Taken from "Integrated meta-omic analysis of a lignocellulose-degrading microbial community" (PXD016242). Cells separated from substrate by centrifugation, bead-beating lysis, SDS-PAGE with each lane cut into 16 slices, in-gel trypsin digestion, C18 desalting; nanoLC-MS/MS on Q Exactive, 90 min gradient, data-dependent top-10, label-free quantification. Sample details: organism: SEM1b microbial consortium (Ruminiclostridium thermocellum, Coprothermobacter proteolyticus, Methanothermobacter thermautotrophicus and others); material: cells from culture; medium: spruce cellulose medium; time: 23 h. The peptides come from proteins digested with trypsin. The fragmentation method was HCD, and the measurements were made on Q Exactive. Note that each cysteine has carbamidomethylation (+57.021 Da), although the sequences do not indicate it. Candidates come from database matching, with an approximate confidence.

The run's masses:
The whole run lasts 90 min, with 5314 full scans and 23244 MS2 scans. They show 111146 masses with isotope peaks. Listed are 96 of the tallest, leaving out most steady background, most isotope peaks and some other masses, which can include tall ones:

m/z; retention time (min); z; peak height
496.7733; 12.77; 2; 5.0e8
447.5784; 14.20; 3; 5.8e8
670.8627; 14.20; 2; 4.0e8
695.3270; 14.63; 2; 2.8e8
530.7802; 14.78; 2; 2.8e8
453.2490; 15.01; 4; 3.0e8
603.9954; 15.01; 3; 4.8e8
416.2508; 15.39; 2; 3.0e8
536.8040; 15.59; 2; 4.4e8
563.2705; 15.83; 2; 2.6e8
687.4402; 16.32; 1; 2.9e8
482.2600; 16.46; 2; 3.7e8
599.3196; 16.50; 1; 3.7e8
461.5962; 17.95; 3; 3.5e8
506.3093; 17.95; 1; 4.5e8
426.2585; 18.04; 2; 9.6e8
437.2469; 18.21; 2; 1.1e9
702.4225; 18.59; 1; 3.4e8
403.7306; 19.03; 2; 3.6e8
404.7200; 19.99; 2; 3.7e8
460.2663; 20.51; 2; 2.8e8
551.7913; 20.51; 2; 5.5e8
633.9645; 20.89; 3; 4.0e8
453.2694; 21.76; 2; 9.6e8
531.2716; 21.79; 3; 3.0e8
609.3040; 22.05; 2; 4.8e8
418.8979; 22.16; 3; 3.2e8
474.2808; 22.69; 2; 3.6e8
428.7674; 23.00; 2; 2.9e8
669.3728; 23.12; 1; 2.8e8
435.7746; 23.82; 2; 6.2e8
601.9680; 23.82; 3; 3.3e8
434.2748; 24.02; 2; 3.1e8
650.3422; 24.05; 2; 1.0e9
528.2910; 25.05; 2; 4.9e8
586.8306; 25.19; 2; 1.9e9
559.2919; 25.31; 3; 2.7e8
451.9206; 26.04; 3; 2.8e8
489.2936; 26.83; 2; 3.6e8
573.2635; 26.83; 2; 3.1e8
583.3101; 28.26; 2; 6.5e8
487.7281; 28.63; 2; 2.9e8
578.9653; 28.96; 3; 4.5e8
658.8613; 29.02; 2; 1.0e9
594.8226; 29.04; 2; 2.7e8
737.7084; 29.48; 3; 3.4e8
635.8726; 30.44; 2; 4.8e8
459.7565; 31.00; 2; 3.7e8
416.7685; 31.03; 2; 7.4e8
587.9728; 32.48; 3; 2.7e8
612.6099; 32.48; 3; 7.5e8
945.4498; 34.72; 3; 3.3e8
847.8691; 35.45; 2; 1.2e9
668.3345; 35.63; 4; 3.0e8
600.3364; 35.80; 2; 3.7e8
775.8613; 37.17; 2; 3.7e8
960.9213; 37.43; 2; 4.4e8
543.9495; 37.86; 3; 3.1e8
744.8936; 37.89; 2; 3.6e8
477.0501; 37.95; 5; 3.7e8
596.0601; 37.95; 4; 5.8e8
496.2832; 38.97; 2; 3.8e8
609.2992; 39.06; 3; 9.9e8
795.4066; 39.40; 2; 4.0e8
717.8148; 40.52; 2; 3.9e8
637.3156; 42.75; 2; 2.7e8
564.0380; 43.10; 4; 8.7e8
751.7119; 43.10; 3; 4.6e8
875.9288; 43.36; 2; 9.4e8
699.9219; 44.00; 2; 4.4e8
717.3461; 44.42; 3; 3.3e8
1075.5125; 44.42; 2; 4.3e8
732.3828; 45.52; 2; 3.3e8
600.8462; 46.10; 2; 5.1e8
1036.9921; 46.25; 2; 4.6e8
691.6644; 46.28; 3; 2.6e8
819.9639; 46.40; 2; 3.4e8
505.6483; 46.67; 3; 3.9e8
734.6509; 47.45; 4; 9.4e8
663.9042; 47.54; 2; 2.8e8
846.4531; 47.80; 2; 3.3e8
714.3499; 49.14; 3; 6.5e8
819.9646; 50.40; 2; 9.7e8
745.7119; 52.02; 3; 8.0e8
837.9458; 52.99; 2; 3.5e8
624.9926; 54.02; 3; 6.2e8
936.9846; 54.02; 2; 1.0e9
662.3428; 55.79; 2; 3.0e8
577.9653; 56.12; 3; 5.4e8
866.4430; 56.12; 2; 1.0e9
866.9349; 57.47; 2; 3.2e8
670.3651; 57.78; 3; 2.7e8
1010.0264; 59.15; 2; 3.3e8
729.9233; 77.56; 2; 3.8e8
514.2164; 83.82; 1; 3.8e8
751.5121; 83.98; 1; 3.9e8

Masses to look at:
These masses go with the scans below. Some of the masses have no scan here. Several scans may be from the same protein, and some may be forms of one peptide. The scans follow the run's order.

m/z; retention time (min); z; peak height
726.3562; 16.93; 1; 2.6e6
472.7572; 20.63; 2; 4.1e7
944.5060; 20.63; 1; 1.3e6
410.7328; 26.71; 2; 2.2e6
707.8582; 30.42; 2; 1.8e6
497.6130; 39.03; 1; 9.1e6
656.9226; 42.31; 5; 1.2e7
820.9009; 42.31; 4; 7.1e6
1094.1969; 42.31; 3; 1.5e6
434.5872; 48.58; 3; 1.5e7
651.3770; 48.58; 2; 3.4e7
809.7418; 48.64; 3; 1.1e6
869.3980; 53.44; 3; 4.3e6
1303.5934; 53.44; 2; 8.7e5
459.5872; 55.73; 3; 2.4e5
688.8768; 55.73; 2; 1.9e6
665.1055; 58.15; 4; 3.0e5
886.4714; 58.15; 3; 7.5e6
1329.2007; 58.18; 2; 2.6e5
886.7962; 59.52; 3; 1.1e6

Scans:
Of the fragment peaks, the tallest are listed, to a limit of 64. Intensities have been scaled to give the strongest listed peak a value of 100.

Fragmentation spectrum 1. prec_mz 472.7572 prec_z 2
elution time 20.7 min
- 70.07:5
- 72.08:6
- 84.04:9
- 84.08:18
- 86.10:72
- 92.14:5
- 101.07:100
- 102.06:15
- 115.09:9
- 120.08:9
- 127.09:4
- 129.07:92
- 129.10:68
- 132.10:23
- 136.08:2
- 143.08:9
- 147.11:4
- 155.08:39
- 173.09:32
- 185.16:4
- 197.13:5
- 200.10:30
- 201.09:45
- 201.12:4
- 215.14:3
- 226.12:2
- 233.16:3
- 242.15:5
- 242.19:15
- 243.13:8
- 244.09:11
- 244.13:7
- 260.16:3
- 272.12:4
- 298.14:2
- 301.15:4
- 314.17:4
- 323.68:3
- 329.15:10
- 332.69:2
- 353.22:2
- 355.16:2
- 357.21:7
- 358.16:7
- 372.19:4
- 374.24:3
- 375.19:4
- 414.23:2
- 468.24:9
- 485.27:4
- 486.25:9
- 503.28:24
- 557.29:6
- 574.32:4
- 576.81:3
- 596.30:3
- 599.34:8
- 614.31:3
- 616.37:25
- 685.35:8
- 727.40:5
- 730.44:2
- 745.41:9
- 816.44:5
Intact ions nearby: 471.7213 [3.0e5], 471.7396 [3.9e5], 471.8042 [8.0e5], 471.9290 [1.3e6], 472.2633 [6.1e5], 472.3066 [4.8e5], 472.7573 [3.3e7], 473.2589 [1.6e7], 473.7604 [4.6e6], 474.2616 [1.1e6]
Best hit: GAAEIKDQL (confident, 99%)
From: Methyl-coenzyme M reductase II subunit beta (mrtB, P21111, Methanothermobacter thermautotrophicus)
Annotated peaks:
y1 132.10
y2 260.16
y3 375.19
y4 503.28
y5 616.37
y6 745.41
y7 816.44
b2 129.07
b3 200.10
b4 329.15
b7 685.35
y2-H2O 242.15
y2-NH3 243.13
y3-NH3 358.16
y4-H2O 485.27
y4-NH3 486.25
y5-NH3 599.34
y6-H2O 727.40
a2 101.07
a4 301.15
internal AA-CO 115.09
internal AA 143.08
internal AE-CO 173.09
internal AE 201.09
internal IK 242.19
internal DQ 244.09
internal KD 244.13
internal AAE 272.12
internal AEI 314.17
internal IKD 357.21
internal KDQ 372.19
imm(E-H2O) 84.04
imm(K-NH3) 84.08
imm(L/I) 86.10
imm(E) 102.06

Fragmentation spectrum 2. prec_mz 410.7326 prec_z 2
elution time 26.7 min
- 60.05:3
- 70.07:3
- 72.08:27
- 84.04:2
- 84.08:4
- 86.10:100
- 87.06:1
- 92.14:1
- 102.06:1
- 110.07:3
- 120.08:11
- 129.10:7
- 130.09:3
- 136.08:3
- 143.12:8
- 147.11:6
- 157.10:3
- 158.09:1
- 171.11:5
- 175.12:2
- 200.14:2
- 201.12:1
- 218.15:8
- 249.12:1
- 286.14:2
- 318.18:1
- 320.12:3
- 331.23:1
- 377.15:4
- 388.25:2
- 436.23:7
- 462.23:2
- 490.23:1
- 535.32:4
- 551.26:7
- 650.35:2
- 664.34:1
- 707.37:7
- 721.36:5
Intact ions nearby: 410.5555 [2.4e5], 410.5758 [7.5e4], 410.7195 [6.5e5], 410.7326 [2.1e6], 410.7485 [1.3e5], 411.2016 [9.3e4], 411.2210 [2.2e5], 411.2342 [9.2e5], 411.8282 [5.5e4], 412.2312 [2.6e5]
Best hit: LGDFGIAK (confident, 99%)
From: Serine/threonine protein kinase (Cthe_0634, A3DD40, Acetivibrio thermocellus)
Annotated peaks:
y1 147.11
y2 218.15
y3 331.23
y4 388.25
y5 535.32
y6 650.35
y7 707.37
b2 171.11
b3 286.14
b5 490.23
y1-H2O 129.10
y1-NH3 130.09
y2-H2O 200.14
y2-NH3 201.12
a2 143.12
a5 462.23
internal FGI 318.18
internal GDF 320.12
internal GDFG 377.15
imm(K-NH3) 84.08
imm(L/I) 86.10
imm(F) 120.08

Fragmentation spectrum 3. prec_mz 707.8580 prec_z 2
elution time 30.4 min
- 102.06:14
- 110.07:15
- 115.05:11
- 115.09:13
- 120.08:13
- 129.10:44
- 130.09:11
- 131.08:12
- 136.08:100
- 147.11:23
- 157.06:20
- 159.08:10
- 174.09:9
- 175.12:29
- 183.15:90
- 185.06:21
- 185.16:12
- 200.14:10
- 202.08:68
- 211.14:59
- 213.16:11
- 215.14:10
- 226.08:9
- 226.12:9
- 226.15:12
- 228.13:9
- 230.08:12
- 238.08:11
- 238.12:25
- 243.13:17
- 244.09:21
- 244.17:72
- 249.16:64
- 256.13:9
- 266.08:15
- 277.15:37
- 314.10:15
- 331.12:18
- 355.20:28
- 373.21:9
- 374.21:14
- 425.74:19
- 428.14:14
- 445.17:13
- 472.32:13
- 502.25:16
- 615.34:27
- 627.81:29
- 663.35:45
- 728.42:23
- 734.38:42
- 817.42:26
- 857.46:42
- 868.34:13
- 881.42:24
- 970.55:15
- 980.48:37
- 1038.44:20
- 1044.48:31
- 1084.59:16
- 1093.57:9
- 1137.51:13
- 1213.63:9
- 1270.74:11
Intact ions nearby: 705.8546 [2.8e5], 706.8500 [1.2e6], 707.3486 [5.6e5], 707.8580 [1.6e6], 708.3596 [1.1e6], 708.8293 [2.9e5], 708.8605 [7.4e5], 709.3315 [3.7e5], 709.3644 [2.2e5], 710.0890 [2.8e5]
Best hit: GTPLYM[+15.9949]APEVYR as its M+2 isotope (probable, 90%)
From: Serine/threonine protein kinase (Cthe_0634, A3DD40, Acetivibrio thermocellus)
Annotated peaks:
y1 175.12
y5 663.35
y6 734.38
y7 881.42
y8 1044.48
y10²⁺ 627.81
b2 159.08
b3 256.13
y7-CH4SO 817.42
y8-CH4SO 980.48
y9-CH4SO 1093.57
b3-H2O 238.12
a2 131.08
a3 228.13
internal PLY 374.21
imm(E) 102.06
imm(Y) 136.08

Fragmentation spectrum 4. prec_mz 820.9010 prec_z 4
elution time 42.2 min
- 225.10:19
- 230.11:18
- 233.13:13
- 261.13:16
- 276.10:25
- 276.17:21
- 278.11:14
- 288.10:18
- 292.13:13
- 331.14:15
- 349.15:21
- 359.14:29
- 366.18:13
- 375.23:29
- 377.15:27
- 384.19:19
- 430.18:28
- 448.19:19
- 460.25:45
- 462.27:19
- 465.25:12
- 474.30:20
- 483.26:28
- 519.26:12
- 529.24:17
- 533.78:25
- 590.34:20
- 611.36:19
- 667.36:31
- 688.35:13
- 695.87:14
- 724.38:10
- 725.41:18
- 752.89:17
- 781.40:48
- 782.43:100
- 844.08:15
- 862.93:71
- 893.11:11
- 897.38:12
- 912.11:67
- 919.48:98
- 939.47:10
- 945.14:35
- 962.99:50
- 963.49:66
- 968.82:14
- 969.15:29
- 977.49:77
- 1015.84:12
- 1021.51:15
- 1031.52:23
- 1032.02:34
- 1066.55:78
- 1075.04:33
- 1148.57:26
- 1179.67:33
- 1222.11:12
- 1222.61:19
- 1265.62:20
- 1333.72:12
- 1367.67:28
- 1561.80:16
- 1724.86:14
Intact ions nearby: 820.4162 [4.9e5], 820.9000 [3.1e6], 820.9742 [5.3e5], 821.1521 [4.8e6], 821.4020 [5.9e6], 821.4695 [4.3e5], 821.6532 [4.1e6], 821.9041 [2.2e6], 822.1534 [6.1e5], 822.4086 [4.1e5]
Best hit: AM[+15.9949]GTAVGFSFFSHSIYGGGGPGIFHGNHVVTR (confident, 99%)
From: Methyl-coenzyme M reductase II subunit beta (mrtB, P21111, Methanothermobacter thermautotrophicus)
Annotated peaks:
y2 276.17
y3 375.23
y4 474.30
y5 611.36
y6 725.41
y7 782.43
y8 919.48
y8²⁺ 460.25
y9 1066.55
y9²⁺ 533.78
y12 1333.72
y12²⁺ 667.36
y13²⁺ 695.87
y14²⁺ 724.38
y14³⁺ 483.26
y15²⁺ 752.89
y16 1561.80
y16²⁺ 781.40
y17 1724.86
y17²⁺ 862.93
y19²⁺ 962.99
y20²⁺ 1031.52
y21²⁺ 1075.04
y22²⁺ 1148.57
y23²⁺ 1222.11
y24²⁺ 1265.62
y24³⁺ 844.08
y25³⁺ 893.11
y26²⁺ 1367.67
y26³⁺ 912.11
y27³⁺ 945.14
y28³⁺ 968.82
y30³⁺ 1021.51
b3 276.10
b4 377.15
b5 448.19
b4-H2O 359.14
b5-CH4SO 384.19
b5-H2O 430.18
b6-H2O 529.24
a4 349.15
internal SH 225.10
internal GTA 230.11
internal YGG 278.11
internal GFS 292.13
y19²⁺ isotope 963.49
y28³⁺ isotope 969.15
y20²⁺ isotope 1032.02
y23²⁺ isotope 1222.61

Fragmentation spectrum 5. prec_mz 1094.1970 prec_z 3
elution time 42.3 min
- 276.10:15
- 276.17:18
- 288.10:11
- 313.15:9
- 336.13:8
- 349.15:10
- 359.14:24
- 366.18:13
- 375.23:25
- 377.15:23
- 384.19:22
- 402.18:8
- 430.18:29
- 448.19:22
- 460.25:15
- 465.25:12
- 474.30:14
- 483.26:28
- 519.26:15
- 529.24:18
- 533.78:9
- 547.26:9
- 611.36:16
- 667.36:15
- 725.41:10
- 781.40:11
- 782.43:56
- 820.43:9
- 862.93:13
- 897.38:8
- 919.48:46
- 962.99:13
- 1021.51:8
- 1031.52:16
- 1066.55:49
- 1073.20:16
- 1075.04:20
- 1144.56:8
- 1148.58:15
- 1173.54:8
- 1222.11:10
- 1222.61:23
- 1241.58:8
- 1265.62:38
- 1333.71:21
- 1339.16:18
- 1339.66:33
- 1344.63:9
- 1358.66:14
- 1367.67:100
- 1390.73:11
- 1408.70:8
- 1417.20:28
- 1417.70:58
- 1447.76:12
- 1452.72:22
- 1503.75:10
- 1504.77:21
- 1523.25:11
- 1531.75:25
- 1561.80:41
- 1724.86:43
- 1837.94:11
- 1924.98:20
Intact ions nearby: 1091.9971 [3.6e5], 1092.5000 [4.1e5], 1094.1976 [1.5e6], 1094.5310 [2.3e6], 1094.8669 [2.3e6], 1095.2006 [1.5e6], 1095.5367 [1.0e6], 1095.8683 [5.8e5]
The same neutral mass as scan 4, at another charge and at about the same time. The peaks in common include scan 4's y19²⁺, y20²⁺, y21²⁺, y22²⁺, y23²⁺, y24²⁺, y26²⁺ and y30³⁺.
Best hit: AM[+15.9949]GTAVGFSFFSHSIYGGGGPGIFHGNHVVTR (confident, 99%)
From: Methyl-coenzyme M reductase II subunit beta (mrtB, P21111, Methanothermobacter thermautotrophicus)
Annotated peaks:
y2 276.17
y3 375.23
y4 474.30
y5 611.36
y6 725.41
y7 782.43
y8 919.48
y8²⁺ 460.25
y9 1066.55
y9²⁺ 533.78
y12 1333.71
y12²⁺ 667.36
y13 1390.73
y14 1447.76
y15 1504.77
y16 1561.80
y16²⁺ 781.40
y17 1724.86
y17²⁺ 862.93
y18 1837.94
y19 1924.98
y19²⁺ 962.99
y20²⁺ 1031.52
y21²⁺ 1075.04
y22²⁺ 1148.58
y23²⁺ 1222.11
y24²⁺ 1265.62
y25²⁺ 1339.16
y26²⁺ 1367.67
y27²⁺ 1417.20
y28²⁺ 1452.72
y30²⁺ 1531.75
y30³⁺ 1021.51
b3 276.10
b4 377.15
b5 448.19
b6 547.26
y26-H2O²⁺ 1358.66
y27-NH3²⁺ 1408.70
y30-NH3²⁺ 1523.25
b4-CH4SO 313.15
b4-H2O 359.14
b5-CH4SO 384.19
b5-H2O 430.18
b6-CH4SO 483.26
b6-H2O 529.24
a4 349.15
a6 519.26
y23²⁺ isotope 1222.61
y25²⁺ isotope 1339.66
y27²⁺ isotope 1417.70

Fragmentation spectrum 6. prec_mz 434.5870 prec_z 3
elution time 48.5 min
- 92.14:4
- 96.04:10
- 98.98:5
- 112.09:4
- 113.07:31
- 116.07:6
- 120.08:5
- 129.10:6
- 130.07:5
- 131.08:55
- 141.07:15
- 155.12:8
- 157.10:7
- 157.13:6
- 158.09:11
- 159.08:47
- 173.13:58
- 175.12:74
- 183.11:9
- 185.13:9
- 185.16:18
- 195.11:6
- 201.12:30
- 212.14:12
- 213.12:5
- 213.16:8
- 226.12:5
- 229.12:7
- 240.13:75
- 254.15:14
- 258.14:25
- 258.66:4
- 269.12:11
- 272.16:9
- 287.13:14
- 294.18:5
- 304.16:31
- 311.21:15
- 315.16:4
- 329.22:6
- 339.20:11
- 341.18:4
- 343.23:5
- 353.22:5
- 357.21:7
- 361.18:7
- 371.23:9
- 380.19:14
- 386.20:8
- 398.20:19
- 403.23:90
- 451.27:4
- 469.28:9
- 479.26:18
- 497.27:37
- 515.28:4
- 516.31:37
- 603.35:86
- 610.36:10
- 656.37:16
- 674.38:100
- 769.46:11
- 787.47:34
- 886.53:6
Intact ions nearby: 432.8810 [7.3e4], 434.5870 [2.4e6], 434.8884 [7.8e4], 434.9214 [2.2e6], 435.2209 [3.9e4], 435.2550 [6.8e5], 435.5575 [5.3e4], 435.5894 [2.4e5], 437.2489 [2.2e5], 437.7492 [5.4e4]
Best hit: GTVGTVIASLVER (confident, 99%)
From: Methyl-coenzyme M reductase II subunit beta (mrtB, P21111, Methanothermobacter thermautotrophicus)
Annotated peaks:
y1 175.12
y2 304.16
y3 403.23
y4 516.31
y4²⁺ 258.66
y5 603.35
y6 674.38
y7 787.47
y8 886.53
b2 159.08
b3 258.14
b4 315.16
b6 515.28
y1-NH3 158.09
y2-NH3 287.13
y3-NH3 386.20
y6-H2O 656.37
y7-H2O 769.46
b2-H2O 141.07
b3-H2O 240.13
b5-H2O 398.20
b6-H2O 497.27
b7-H2O 610.36
a2 131.08
internal VG-CO 129.10
internal VG 157.10
internal IA-CO 157.13
internal TV-CO 173.13
internal TV-H2O 183.11
internal IA 185.13
internal VI-CO 185.16
internal TV 201.12
internal VI 213.16
internal VE 229.12
internal IAS-H2O 254.15
internal IAS 272.16
internal VGTV 357.21
internal GTVI 371.23
imm(R-NH3) 112.09

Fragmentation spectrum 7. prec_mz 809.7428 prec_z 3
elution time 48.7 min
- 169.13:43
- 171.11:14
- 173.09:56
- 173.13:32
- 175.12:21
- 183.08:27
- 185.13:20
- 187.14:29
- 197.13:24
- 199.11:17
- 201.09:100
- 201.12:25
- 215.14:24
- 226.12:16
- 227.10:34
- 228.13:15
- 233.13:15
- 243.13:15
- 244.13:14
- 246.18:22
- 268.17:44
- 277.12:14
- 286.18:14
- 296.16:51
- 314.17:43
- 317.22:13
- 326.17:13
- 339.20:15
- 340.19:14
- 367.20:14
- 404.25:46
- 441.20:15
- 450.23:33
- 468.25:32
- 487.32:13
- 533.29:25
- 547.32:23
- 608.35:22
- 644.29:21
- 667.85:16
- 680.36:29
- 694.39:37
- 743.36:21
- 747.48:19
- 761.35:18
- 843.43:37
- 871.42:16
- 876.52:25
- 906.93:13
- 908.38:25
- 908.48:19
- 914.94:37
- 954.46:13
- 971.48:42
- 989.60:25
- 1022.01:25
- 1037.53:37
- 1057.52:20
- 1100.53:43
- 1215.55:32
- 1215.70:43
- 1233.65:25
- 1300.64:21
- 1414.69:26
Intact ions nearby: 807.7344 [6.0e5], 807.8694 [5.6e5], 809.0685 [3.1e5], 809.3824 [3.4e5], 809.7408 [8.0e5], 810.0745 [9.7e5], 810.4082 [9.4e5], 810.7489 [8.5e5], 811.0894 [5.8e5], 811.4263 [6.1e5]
Best hit: EALATIGNDKNSLEQYFESAVK (confident, 99%)
From: Serine/threonine protein kinase (Cthe_0634, A3DD40, Acetivibrio thermocellus)
Annotated peaks:
y2 246.18
y3 317.22
y4 404.25
y5 533.29
y6 680.36
y7 843.43
y8 971.48
y9 1100.53
y11 1300.64
y12 1414.69
y16²⁺ 914.94
y18²⁺ 1022.01
y19²⁺ 1057.52
b2 201.09
b3 314.17
y8-NH3 954.46
b2-H2O 183.08
b3-H2O 296.16
b4-H2O 367.20
b5-H2O 468.25
a2 173.09
a3 286.18
internal IG 171.11
internal SL-CO 173.13
internal AL 185.13
internal TI-CO 187.14
internal TI-H2O 197.13
internal SL 201.12
internal TI 215.14
internal LE 243.13
internal DK 244.13
internal FE 277.12

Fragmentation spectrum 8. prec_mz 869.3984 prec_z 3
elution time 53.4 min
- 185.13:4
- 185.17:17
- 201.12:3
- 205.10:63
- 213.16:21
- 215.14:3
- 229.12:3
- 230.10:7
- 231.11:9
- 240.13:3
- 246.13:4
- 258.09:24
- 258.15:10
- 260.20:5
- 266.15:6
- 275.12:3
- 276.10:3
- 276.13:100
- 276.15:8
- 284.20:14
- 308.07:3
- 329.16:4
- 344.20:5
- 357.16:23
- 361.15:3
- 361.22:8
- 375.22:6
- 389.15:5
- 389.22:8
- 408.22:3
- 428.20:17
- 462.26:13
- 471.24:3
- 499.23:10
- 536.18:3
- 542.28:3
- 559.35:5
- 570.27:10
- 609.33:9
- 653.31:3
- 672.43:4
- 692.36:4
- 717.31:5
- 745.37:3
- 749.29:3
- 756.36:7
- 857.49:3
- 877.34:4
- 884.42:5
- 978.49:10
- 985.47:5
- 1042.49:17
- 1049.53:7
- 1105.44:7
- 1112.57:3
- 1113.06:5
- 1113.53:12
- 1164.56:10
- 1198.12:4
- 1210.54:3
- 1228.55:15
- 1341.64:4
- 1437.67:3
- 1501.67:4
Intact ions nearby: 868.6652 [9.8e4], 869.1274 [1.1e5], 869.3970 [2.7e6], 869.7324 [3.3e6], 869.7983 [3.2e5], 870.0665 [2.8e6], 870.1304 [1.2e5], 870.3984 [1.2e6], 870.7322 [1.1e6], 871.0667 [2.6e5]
Best hit: GFALPCVAAAM[+15.9949]CLDAGTQM[+15.9949]FSVEK (confident, 99%)
From: Methyl-coenzyme M reductase II subunit beta (mrtB, P21111, Methanothermobacter thermautotrophicus)
Annotated peaks:
y2 276.15
y3 375.22
y4 462.26
y5 609.33
y6 756.36
y7 884.42
y8 985.47
y9 1042.49
y10 1113.53
y11 1228.55
y12 1341.64
y13 1501.67
b2 205.10
b3 276.13
b4 389.22
b7 745.37
y2-H2O 258.15
y6-CH4SO 692.36
y9-CH4SO 978.49
y10-CH4SO 1049.53
y11-CH4SO 1164.56
y11-H2O 1210.54
y13-CH4SO 1437.67
a4 361.22
internal AL 185.13
internal LD-CO 201.12
internal LD 229.12
internal PC-CO 230.10
internal PC 258.09
internal QM[+15.9949] 276.10
internal M[+15.9949]C 308.07
internal PCV 357.16
internal AAAM[+15.9949] 361.15
internal CLD 389.15
internal PCVA 428.20
internal PCVAA 499.23
internal M[+15.9949]CLD 536.18
internal PCVAAA 570.27

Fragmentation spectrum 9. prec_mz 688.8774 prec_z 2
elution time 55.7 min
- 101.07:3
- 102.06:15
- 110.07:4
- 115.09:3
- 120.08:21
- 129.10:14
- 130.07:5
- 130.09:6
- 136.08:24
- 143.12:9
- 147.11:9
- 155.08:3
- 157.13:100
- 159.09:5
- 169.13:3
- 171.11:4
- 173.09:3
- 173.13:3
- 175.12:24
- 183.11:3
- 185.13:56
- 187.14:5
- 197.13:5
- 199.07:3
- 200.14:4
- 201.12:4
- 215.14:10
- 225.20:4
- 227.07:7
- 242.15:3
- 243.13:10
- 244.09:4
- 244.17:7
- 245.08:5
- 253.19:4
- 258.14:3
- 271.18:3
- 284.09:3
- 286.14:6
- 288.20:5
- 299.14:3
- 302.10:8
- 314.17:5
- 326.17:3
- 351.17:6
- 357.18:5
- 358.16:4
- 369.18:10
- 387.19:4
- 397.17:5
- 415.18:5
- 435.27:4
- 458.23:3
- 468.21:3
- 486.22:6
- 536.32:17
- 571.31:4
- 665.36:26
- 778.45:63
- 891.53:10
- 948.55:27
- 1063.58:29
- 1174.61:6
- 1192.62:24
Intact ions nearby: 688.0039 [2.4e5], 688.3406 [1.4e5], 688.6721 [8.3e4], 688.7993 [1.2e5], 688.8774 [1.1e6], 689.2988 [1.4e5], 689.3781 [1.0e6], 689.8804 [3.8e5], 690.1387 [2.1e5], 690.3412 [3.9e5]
Best hit: ALEDGIIETFIR (confident, 99%)
From: Probable methanogen homoaconitase large subunit (hacA, O27668, Methanothermobacter thermautotrophicus)
Annotated peaks:
y1 175.12
y2 288.20
y3 435.27
y4 536.32
y5 665.36
y6 778.45
y7 891.53
y8 948.55
y9 1063.58
y10 1192.62
b2 185.13
b3 314.17
b5 486.22
y2-NH3 271.18
y10-H2O 1174.61
b5-H2O 468.21
a2 157.13
a5 458.23
internal GI-CO 143.12
internal GI 171.11
internal LE-CO 215.14
internal ED-H2O 227.07
internal LE 243.13
internal ED 245.08
internal EDG-H2O 284.09
internal DGI 286.14
internal EDG 302.10
internal LED 358.16
internal LEDG 415.18
imm(E) 102.06
imm(F) 120.08

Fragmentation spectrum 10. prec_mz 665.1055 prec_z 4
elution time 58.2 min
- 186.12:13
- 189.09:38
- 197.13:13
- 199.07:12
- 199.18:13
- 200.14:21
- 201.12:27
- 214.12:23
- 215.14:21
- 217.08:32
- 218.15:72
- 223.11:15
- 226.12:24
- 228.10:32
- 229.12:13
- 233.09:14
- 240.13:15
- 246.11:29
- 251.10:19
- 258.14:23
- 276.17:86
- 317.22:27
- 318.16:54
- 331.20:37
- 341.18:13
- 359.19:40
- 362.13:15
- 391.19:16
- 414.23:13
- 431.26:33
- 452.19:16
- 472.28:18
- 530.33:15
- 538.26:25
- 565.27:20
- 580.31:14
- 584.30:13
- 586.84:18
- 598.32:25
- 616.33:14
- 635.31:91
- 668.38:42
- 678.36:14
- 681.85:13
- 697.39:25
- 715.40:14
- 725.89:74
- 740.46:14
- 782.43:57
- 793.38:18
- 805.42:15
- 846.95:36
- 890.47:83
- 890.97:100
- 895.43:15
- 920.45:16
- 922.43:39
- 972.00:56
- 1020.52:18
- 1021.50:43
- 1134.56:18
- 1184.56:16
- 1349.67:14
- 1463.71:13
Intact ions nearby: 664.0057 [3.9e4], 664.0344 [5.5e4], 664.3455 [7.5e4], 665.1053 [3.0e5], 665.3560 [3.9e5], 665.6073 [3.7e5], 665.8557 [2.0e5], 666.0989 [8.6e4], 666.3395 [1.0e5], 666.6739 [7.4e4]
Best hit: TSGLIGSVYSEIDYFREPIVNVAK (confident, 99%)
From: Methyl-coenzyme M reductase II subunit beta (mrtB, P21111, Methanothermobacter thermautotrophicus)
Annotated peaks:
y2 218.15
y3 317.22
y4 431.26
y5 530.33
y7 740.46
y10²⁺ 586.84
y11²⁺ 668.38
y12²⁺ 725.89
y13²⁺ 782.43
y14²⁺ 846.95
y15²⁺ 890.47
y16²⁺ 972.00
b2 189.09
b3 246.11
b4 359.19
b5 472.28
b7 616.33
b8 715.40
y2-H2O 200.14
y2-NH3 201.12
y4-NH3 414.23
b3-H2O 228.10
b4-H2O 341.18
b7-H2O 598.32
b8-H2O 697.39
a4 331.20
internal VN-CO 186.12
internal SE-H2O 199.07
internal VN 214.12
internal SE 217.08
internal YS-CO 223.11
internal ID 229.12
internal YS-H2O 233.09
internal SGL-H2O 240.13
internal YS 251.10
internal SGL 258.14
y15²⁺ isotope 890.97

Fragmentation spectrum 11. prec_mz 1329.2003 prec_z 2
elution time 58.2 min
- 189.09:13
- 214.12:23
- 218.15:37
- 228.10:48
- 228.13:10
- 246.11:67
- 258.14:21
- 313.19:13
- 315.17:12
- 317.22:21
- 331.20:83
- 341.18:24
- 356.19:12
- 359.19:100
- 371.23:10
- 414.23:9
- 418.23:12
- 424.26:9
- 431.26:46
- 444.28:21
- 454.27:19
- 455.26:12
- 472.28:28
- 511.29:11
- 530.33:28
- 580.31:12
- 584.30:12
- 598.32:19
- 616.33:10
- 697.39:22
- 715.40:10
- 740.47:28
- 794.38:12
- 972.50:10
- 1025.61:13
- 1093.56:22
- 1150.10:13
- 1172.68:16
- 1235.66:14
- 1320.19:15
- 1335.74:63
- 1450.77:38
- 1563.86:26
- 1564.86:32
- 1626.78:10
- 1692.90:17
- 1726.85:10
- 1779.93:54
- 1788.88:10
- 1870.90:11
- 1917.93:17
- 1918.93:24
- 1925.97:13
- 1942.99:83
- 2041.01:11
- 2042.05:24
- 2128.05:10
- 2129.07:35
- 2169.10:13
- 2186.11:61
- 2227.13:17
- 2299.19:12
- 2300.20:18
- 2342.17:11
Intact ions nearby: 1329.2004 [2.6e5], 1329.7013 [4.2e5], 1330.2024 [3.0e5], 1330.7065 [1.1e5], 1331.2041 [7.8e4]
The same neutral mass as scan 10, in a different charge state and at about the same time. The peaks in common include scan 10's b5, b7, b8, y2, y3, y4, y5 and y7.
Best hit: TSGLIGSVYSEIDYFREPIVNVAK (confident, 99%)
From: Methyl-coenzyme M reductase II subunit beta (mrtB, P21111, Methanothermobacter thermautotrophicus)
Annotated peaks:
y2 218.15
y3 317.22
y4 431.26
y5 530.33
y7 740.47
y9 1025.61
y10 1172.68
y11 1335.74
y12 1450.77
y13 1563.86
y14 1692.90
y15 1779.93
y16 1942.99
y17 2042.05
y18 2129.07
y19 2186.11
y19²⁺ 1093.56
y20 2299.19
y20²⁺ 1150.10
b2 189.09
b3 246.11
b4 359.19
b5 472.28
b7 616.33
b8 715.40
b16 1788.88
b17 1917.93
b19 2128.05
b20 2227.13
y4-NH3 414.23
y16-NH3 1925.97
y19-NH3 2169.10
b3-H2O 228.10
b4-H2O 341.18
b5-H2O 454.27
b6-H2O 511.29
b7-H2O 598.32
b8-H2O 697.39
a4 331.20
a5 444.28
precursor-H2O²⁺ 1320.19
internal VN 214.12
internal SGL 258.14
internal VNV 313.19
internal SGLI 371.23
internal PIVN 424.26
y13 isotope 1564.86
b17 isotope 1918.93
y20 isotope 2300.20

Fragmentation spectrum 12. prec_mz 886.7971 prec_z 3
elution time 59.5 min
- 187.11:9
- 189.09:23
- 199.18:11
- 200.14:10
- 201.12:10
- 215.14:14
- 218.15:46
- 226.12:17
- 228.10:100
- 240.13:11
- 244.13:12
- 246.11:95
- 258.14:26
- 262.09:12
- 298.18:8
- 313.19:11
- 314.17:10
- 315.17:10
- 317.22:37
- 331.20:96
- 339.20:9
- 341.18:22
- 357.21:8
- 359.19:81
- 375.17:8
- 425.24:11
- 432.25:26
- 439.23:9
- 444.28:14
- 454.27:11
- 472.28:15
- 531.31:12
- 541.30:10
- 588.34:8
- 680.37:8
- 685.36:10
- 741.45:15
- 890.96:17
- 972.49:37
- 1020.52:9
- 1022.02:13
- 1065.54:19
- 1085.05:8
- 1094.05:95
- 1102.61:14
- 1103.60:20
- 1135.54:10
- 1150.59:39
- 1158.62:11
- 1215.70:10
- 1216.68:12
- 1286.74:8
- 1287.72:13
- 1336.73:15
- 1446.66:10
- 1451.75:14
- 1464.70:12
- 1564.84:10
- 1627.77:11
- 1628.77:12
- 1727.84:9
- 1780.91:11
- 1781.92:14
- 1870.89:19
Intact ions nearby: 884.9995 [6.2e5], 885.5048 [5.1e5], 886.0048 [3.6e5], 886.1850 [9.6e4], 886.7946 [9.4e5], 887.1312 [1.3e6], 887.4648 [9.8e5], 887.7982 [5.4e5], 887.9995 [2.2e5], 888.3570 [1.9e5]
Against scan 10, the neutral mass is about 0.98 Da heavier. Shared peaks include scan 10's b2, b3, b4, b5, y2 and y3. Moved by the same mass, divided by the ion's charge: scan 10's y4 to 432.25, y5 to 531.31, y7 to 741.45, y15²⁺ to 890.96, y16²⁺ to 972.49.
Best hit: TSGLIGSVYSEIDYFREPIVN[+0.9840]VAK (confident, 99%)
From: Methyl-coenzyme M reductase II subunit beta (mrtB, P21111, Methanothermobacter thermautotrophicus)
Annotated peaks:
y2 218.15
y3 317.22
y4 432.25
y5 531.31
y7 741.45
y11 1336.73
y12 1451.75
y13 1564.84
y15 1780.91
y15²⁺ 890.96
y16²⁺ 972.49
y17²⁺ 1022.02
y18²⁺ 1065.54
y19²⁺ 1094.05
y20²⁺ 1150.59
b2 189.09
b3 246.11
b4 359.19
b5 472.28
y2-H2O 200.14
y2-NH3 201.12
y19-H2O²⁺ 1085.05
b3-H2O 228.10
b4-H2O 341.18
b5-H2O 454.27
a4 331.20
a5 444.28
internal SV 187.11
internal GSV-H2O 226.12
internal SGL-H2O 240.13
internal GSV 244.13
internal SGL 258.14
internal VN[+0.9840]V 314.17
internal IGSV 357.21
internal PIVN[+0.9840] 425.24
y15 isotope 1781.92

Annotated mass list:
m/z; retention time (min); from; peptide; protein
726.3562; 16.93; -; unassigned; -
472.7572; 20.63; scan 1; GAAEIKDQL; mrtB
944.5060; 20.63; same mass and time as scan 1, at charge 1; GAAEIKDQL; mrtB
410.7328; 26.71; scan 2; LGDFGIAK; Serine/threonine protein kinase (A3DD40)
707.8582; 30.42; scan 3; GTPLYM[+15.9949]APEVYR as its M+2 isotope; Serine/threonine protein kinase (A3DD40)
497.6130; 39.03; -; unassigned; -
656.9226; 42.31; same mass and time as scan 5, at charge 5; AM[+15.9949]GTAVGFSFFSHSIYGGGGPGIFHGNHVVTR; mrtB
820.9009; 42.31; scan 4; AM[+15.9949]GTAVGFSFFSHSIYGGGGPGIFHGNHVVTR; mrtB
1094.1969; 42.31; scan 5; AM[+15.9949]GTAVGFSFFSHSIYGGGGPGIFHGNHVVTR; mrtB
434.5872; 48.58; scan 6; GTVGTVIASLVER; mrtB
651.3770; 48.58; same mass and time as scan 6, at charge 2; GTVGTVIASLVER; mrtB
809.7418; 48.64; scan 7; EALATIGNDKNSLEQYFESAVK; Serine/threonine protein kinase (A3DD40)
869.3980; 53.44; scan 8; GFALPCVAAAM[+15.9949]CLDAGTQM[+15.9949]FSVEK; mrtB
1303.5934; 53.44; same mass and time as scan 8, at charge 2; GFALPCVAAAM[+15.9949]CLDAGTQM[+15.9949]FSVEK; mrtB
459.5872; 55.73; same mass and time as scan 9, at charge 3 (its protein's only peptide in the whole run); ALEDGIIETFIR; hacA (rests on one peptide)
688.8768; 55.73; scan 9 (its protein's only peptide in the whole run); ALEDGIIETFIR; hacA (rests on one peptide)
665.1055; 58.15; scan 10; TSGLIGSVYSEIDYFREPIVNVAK; mrtB
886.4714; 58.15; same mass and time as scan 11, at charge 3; TSGLIGSVYSEIDYFREPIVNVAK; mrtB
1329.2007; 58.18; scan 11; TSGLIGSVYSEIDYFREPIVNVAK; mrtB
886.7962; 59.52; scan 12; TSGLIGSVYSEIDYFREPIVN[+0.9840]VAK; mrtB

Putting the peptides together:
- Scans 1, 4, 5, 6, 8, 10, 11 and 12: 5 peptides of Methyl-coenzyme M reductase II subunit beta (mrtB, P21111, Methanothermobacter thermautotrophicus). These scans cover residues 262-274, 352-383 and 387-443 of its 443 residues.
- Scans 2, 3 and 7: 3 peptides of Serine/threonine protein kinase (Cthe_0634, A3DD40, Acetivibrio thermocellus). These scans cover residues 62-83, 183-190 and 203-214 of its 695 residues.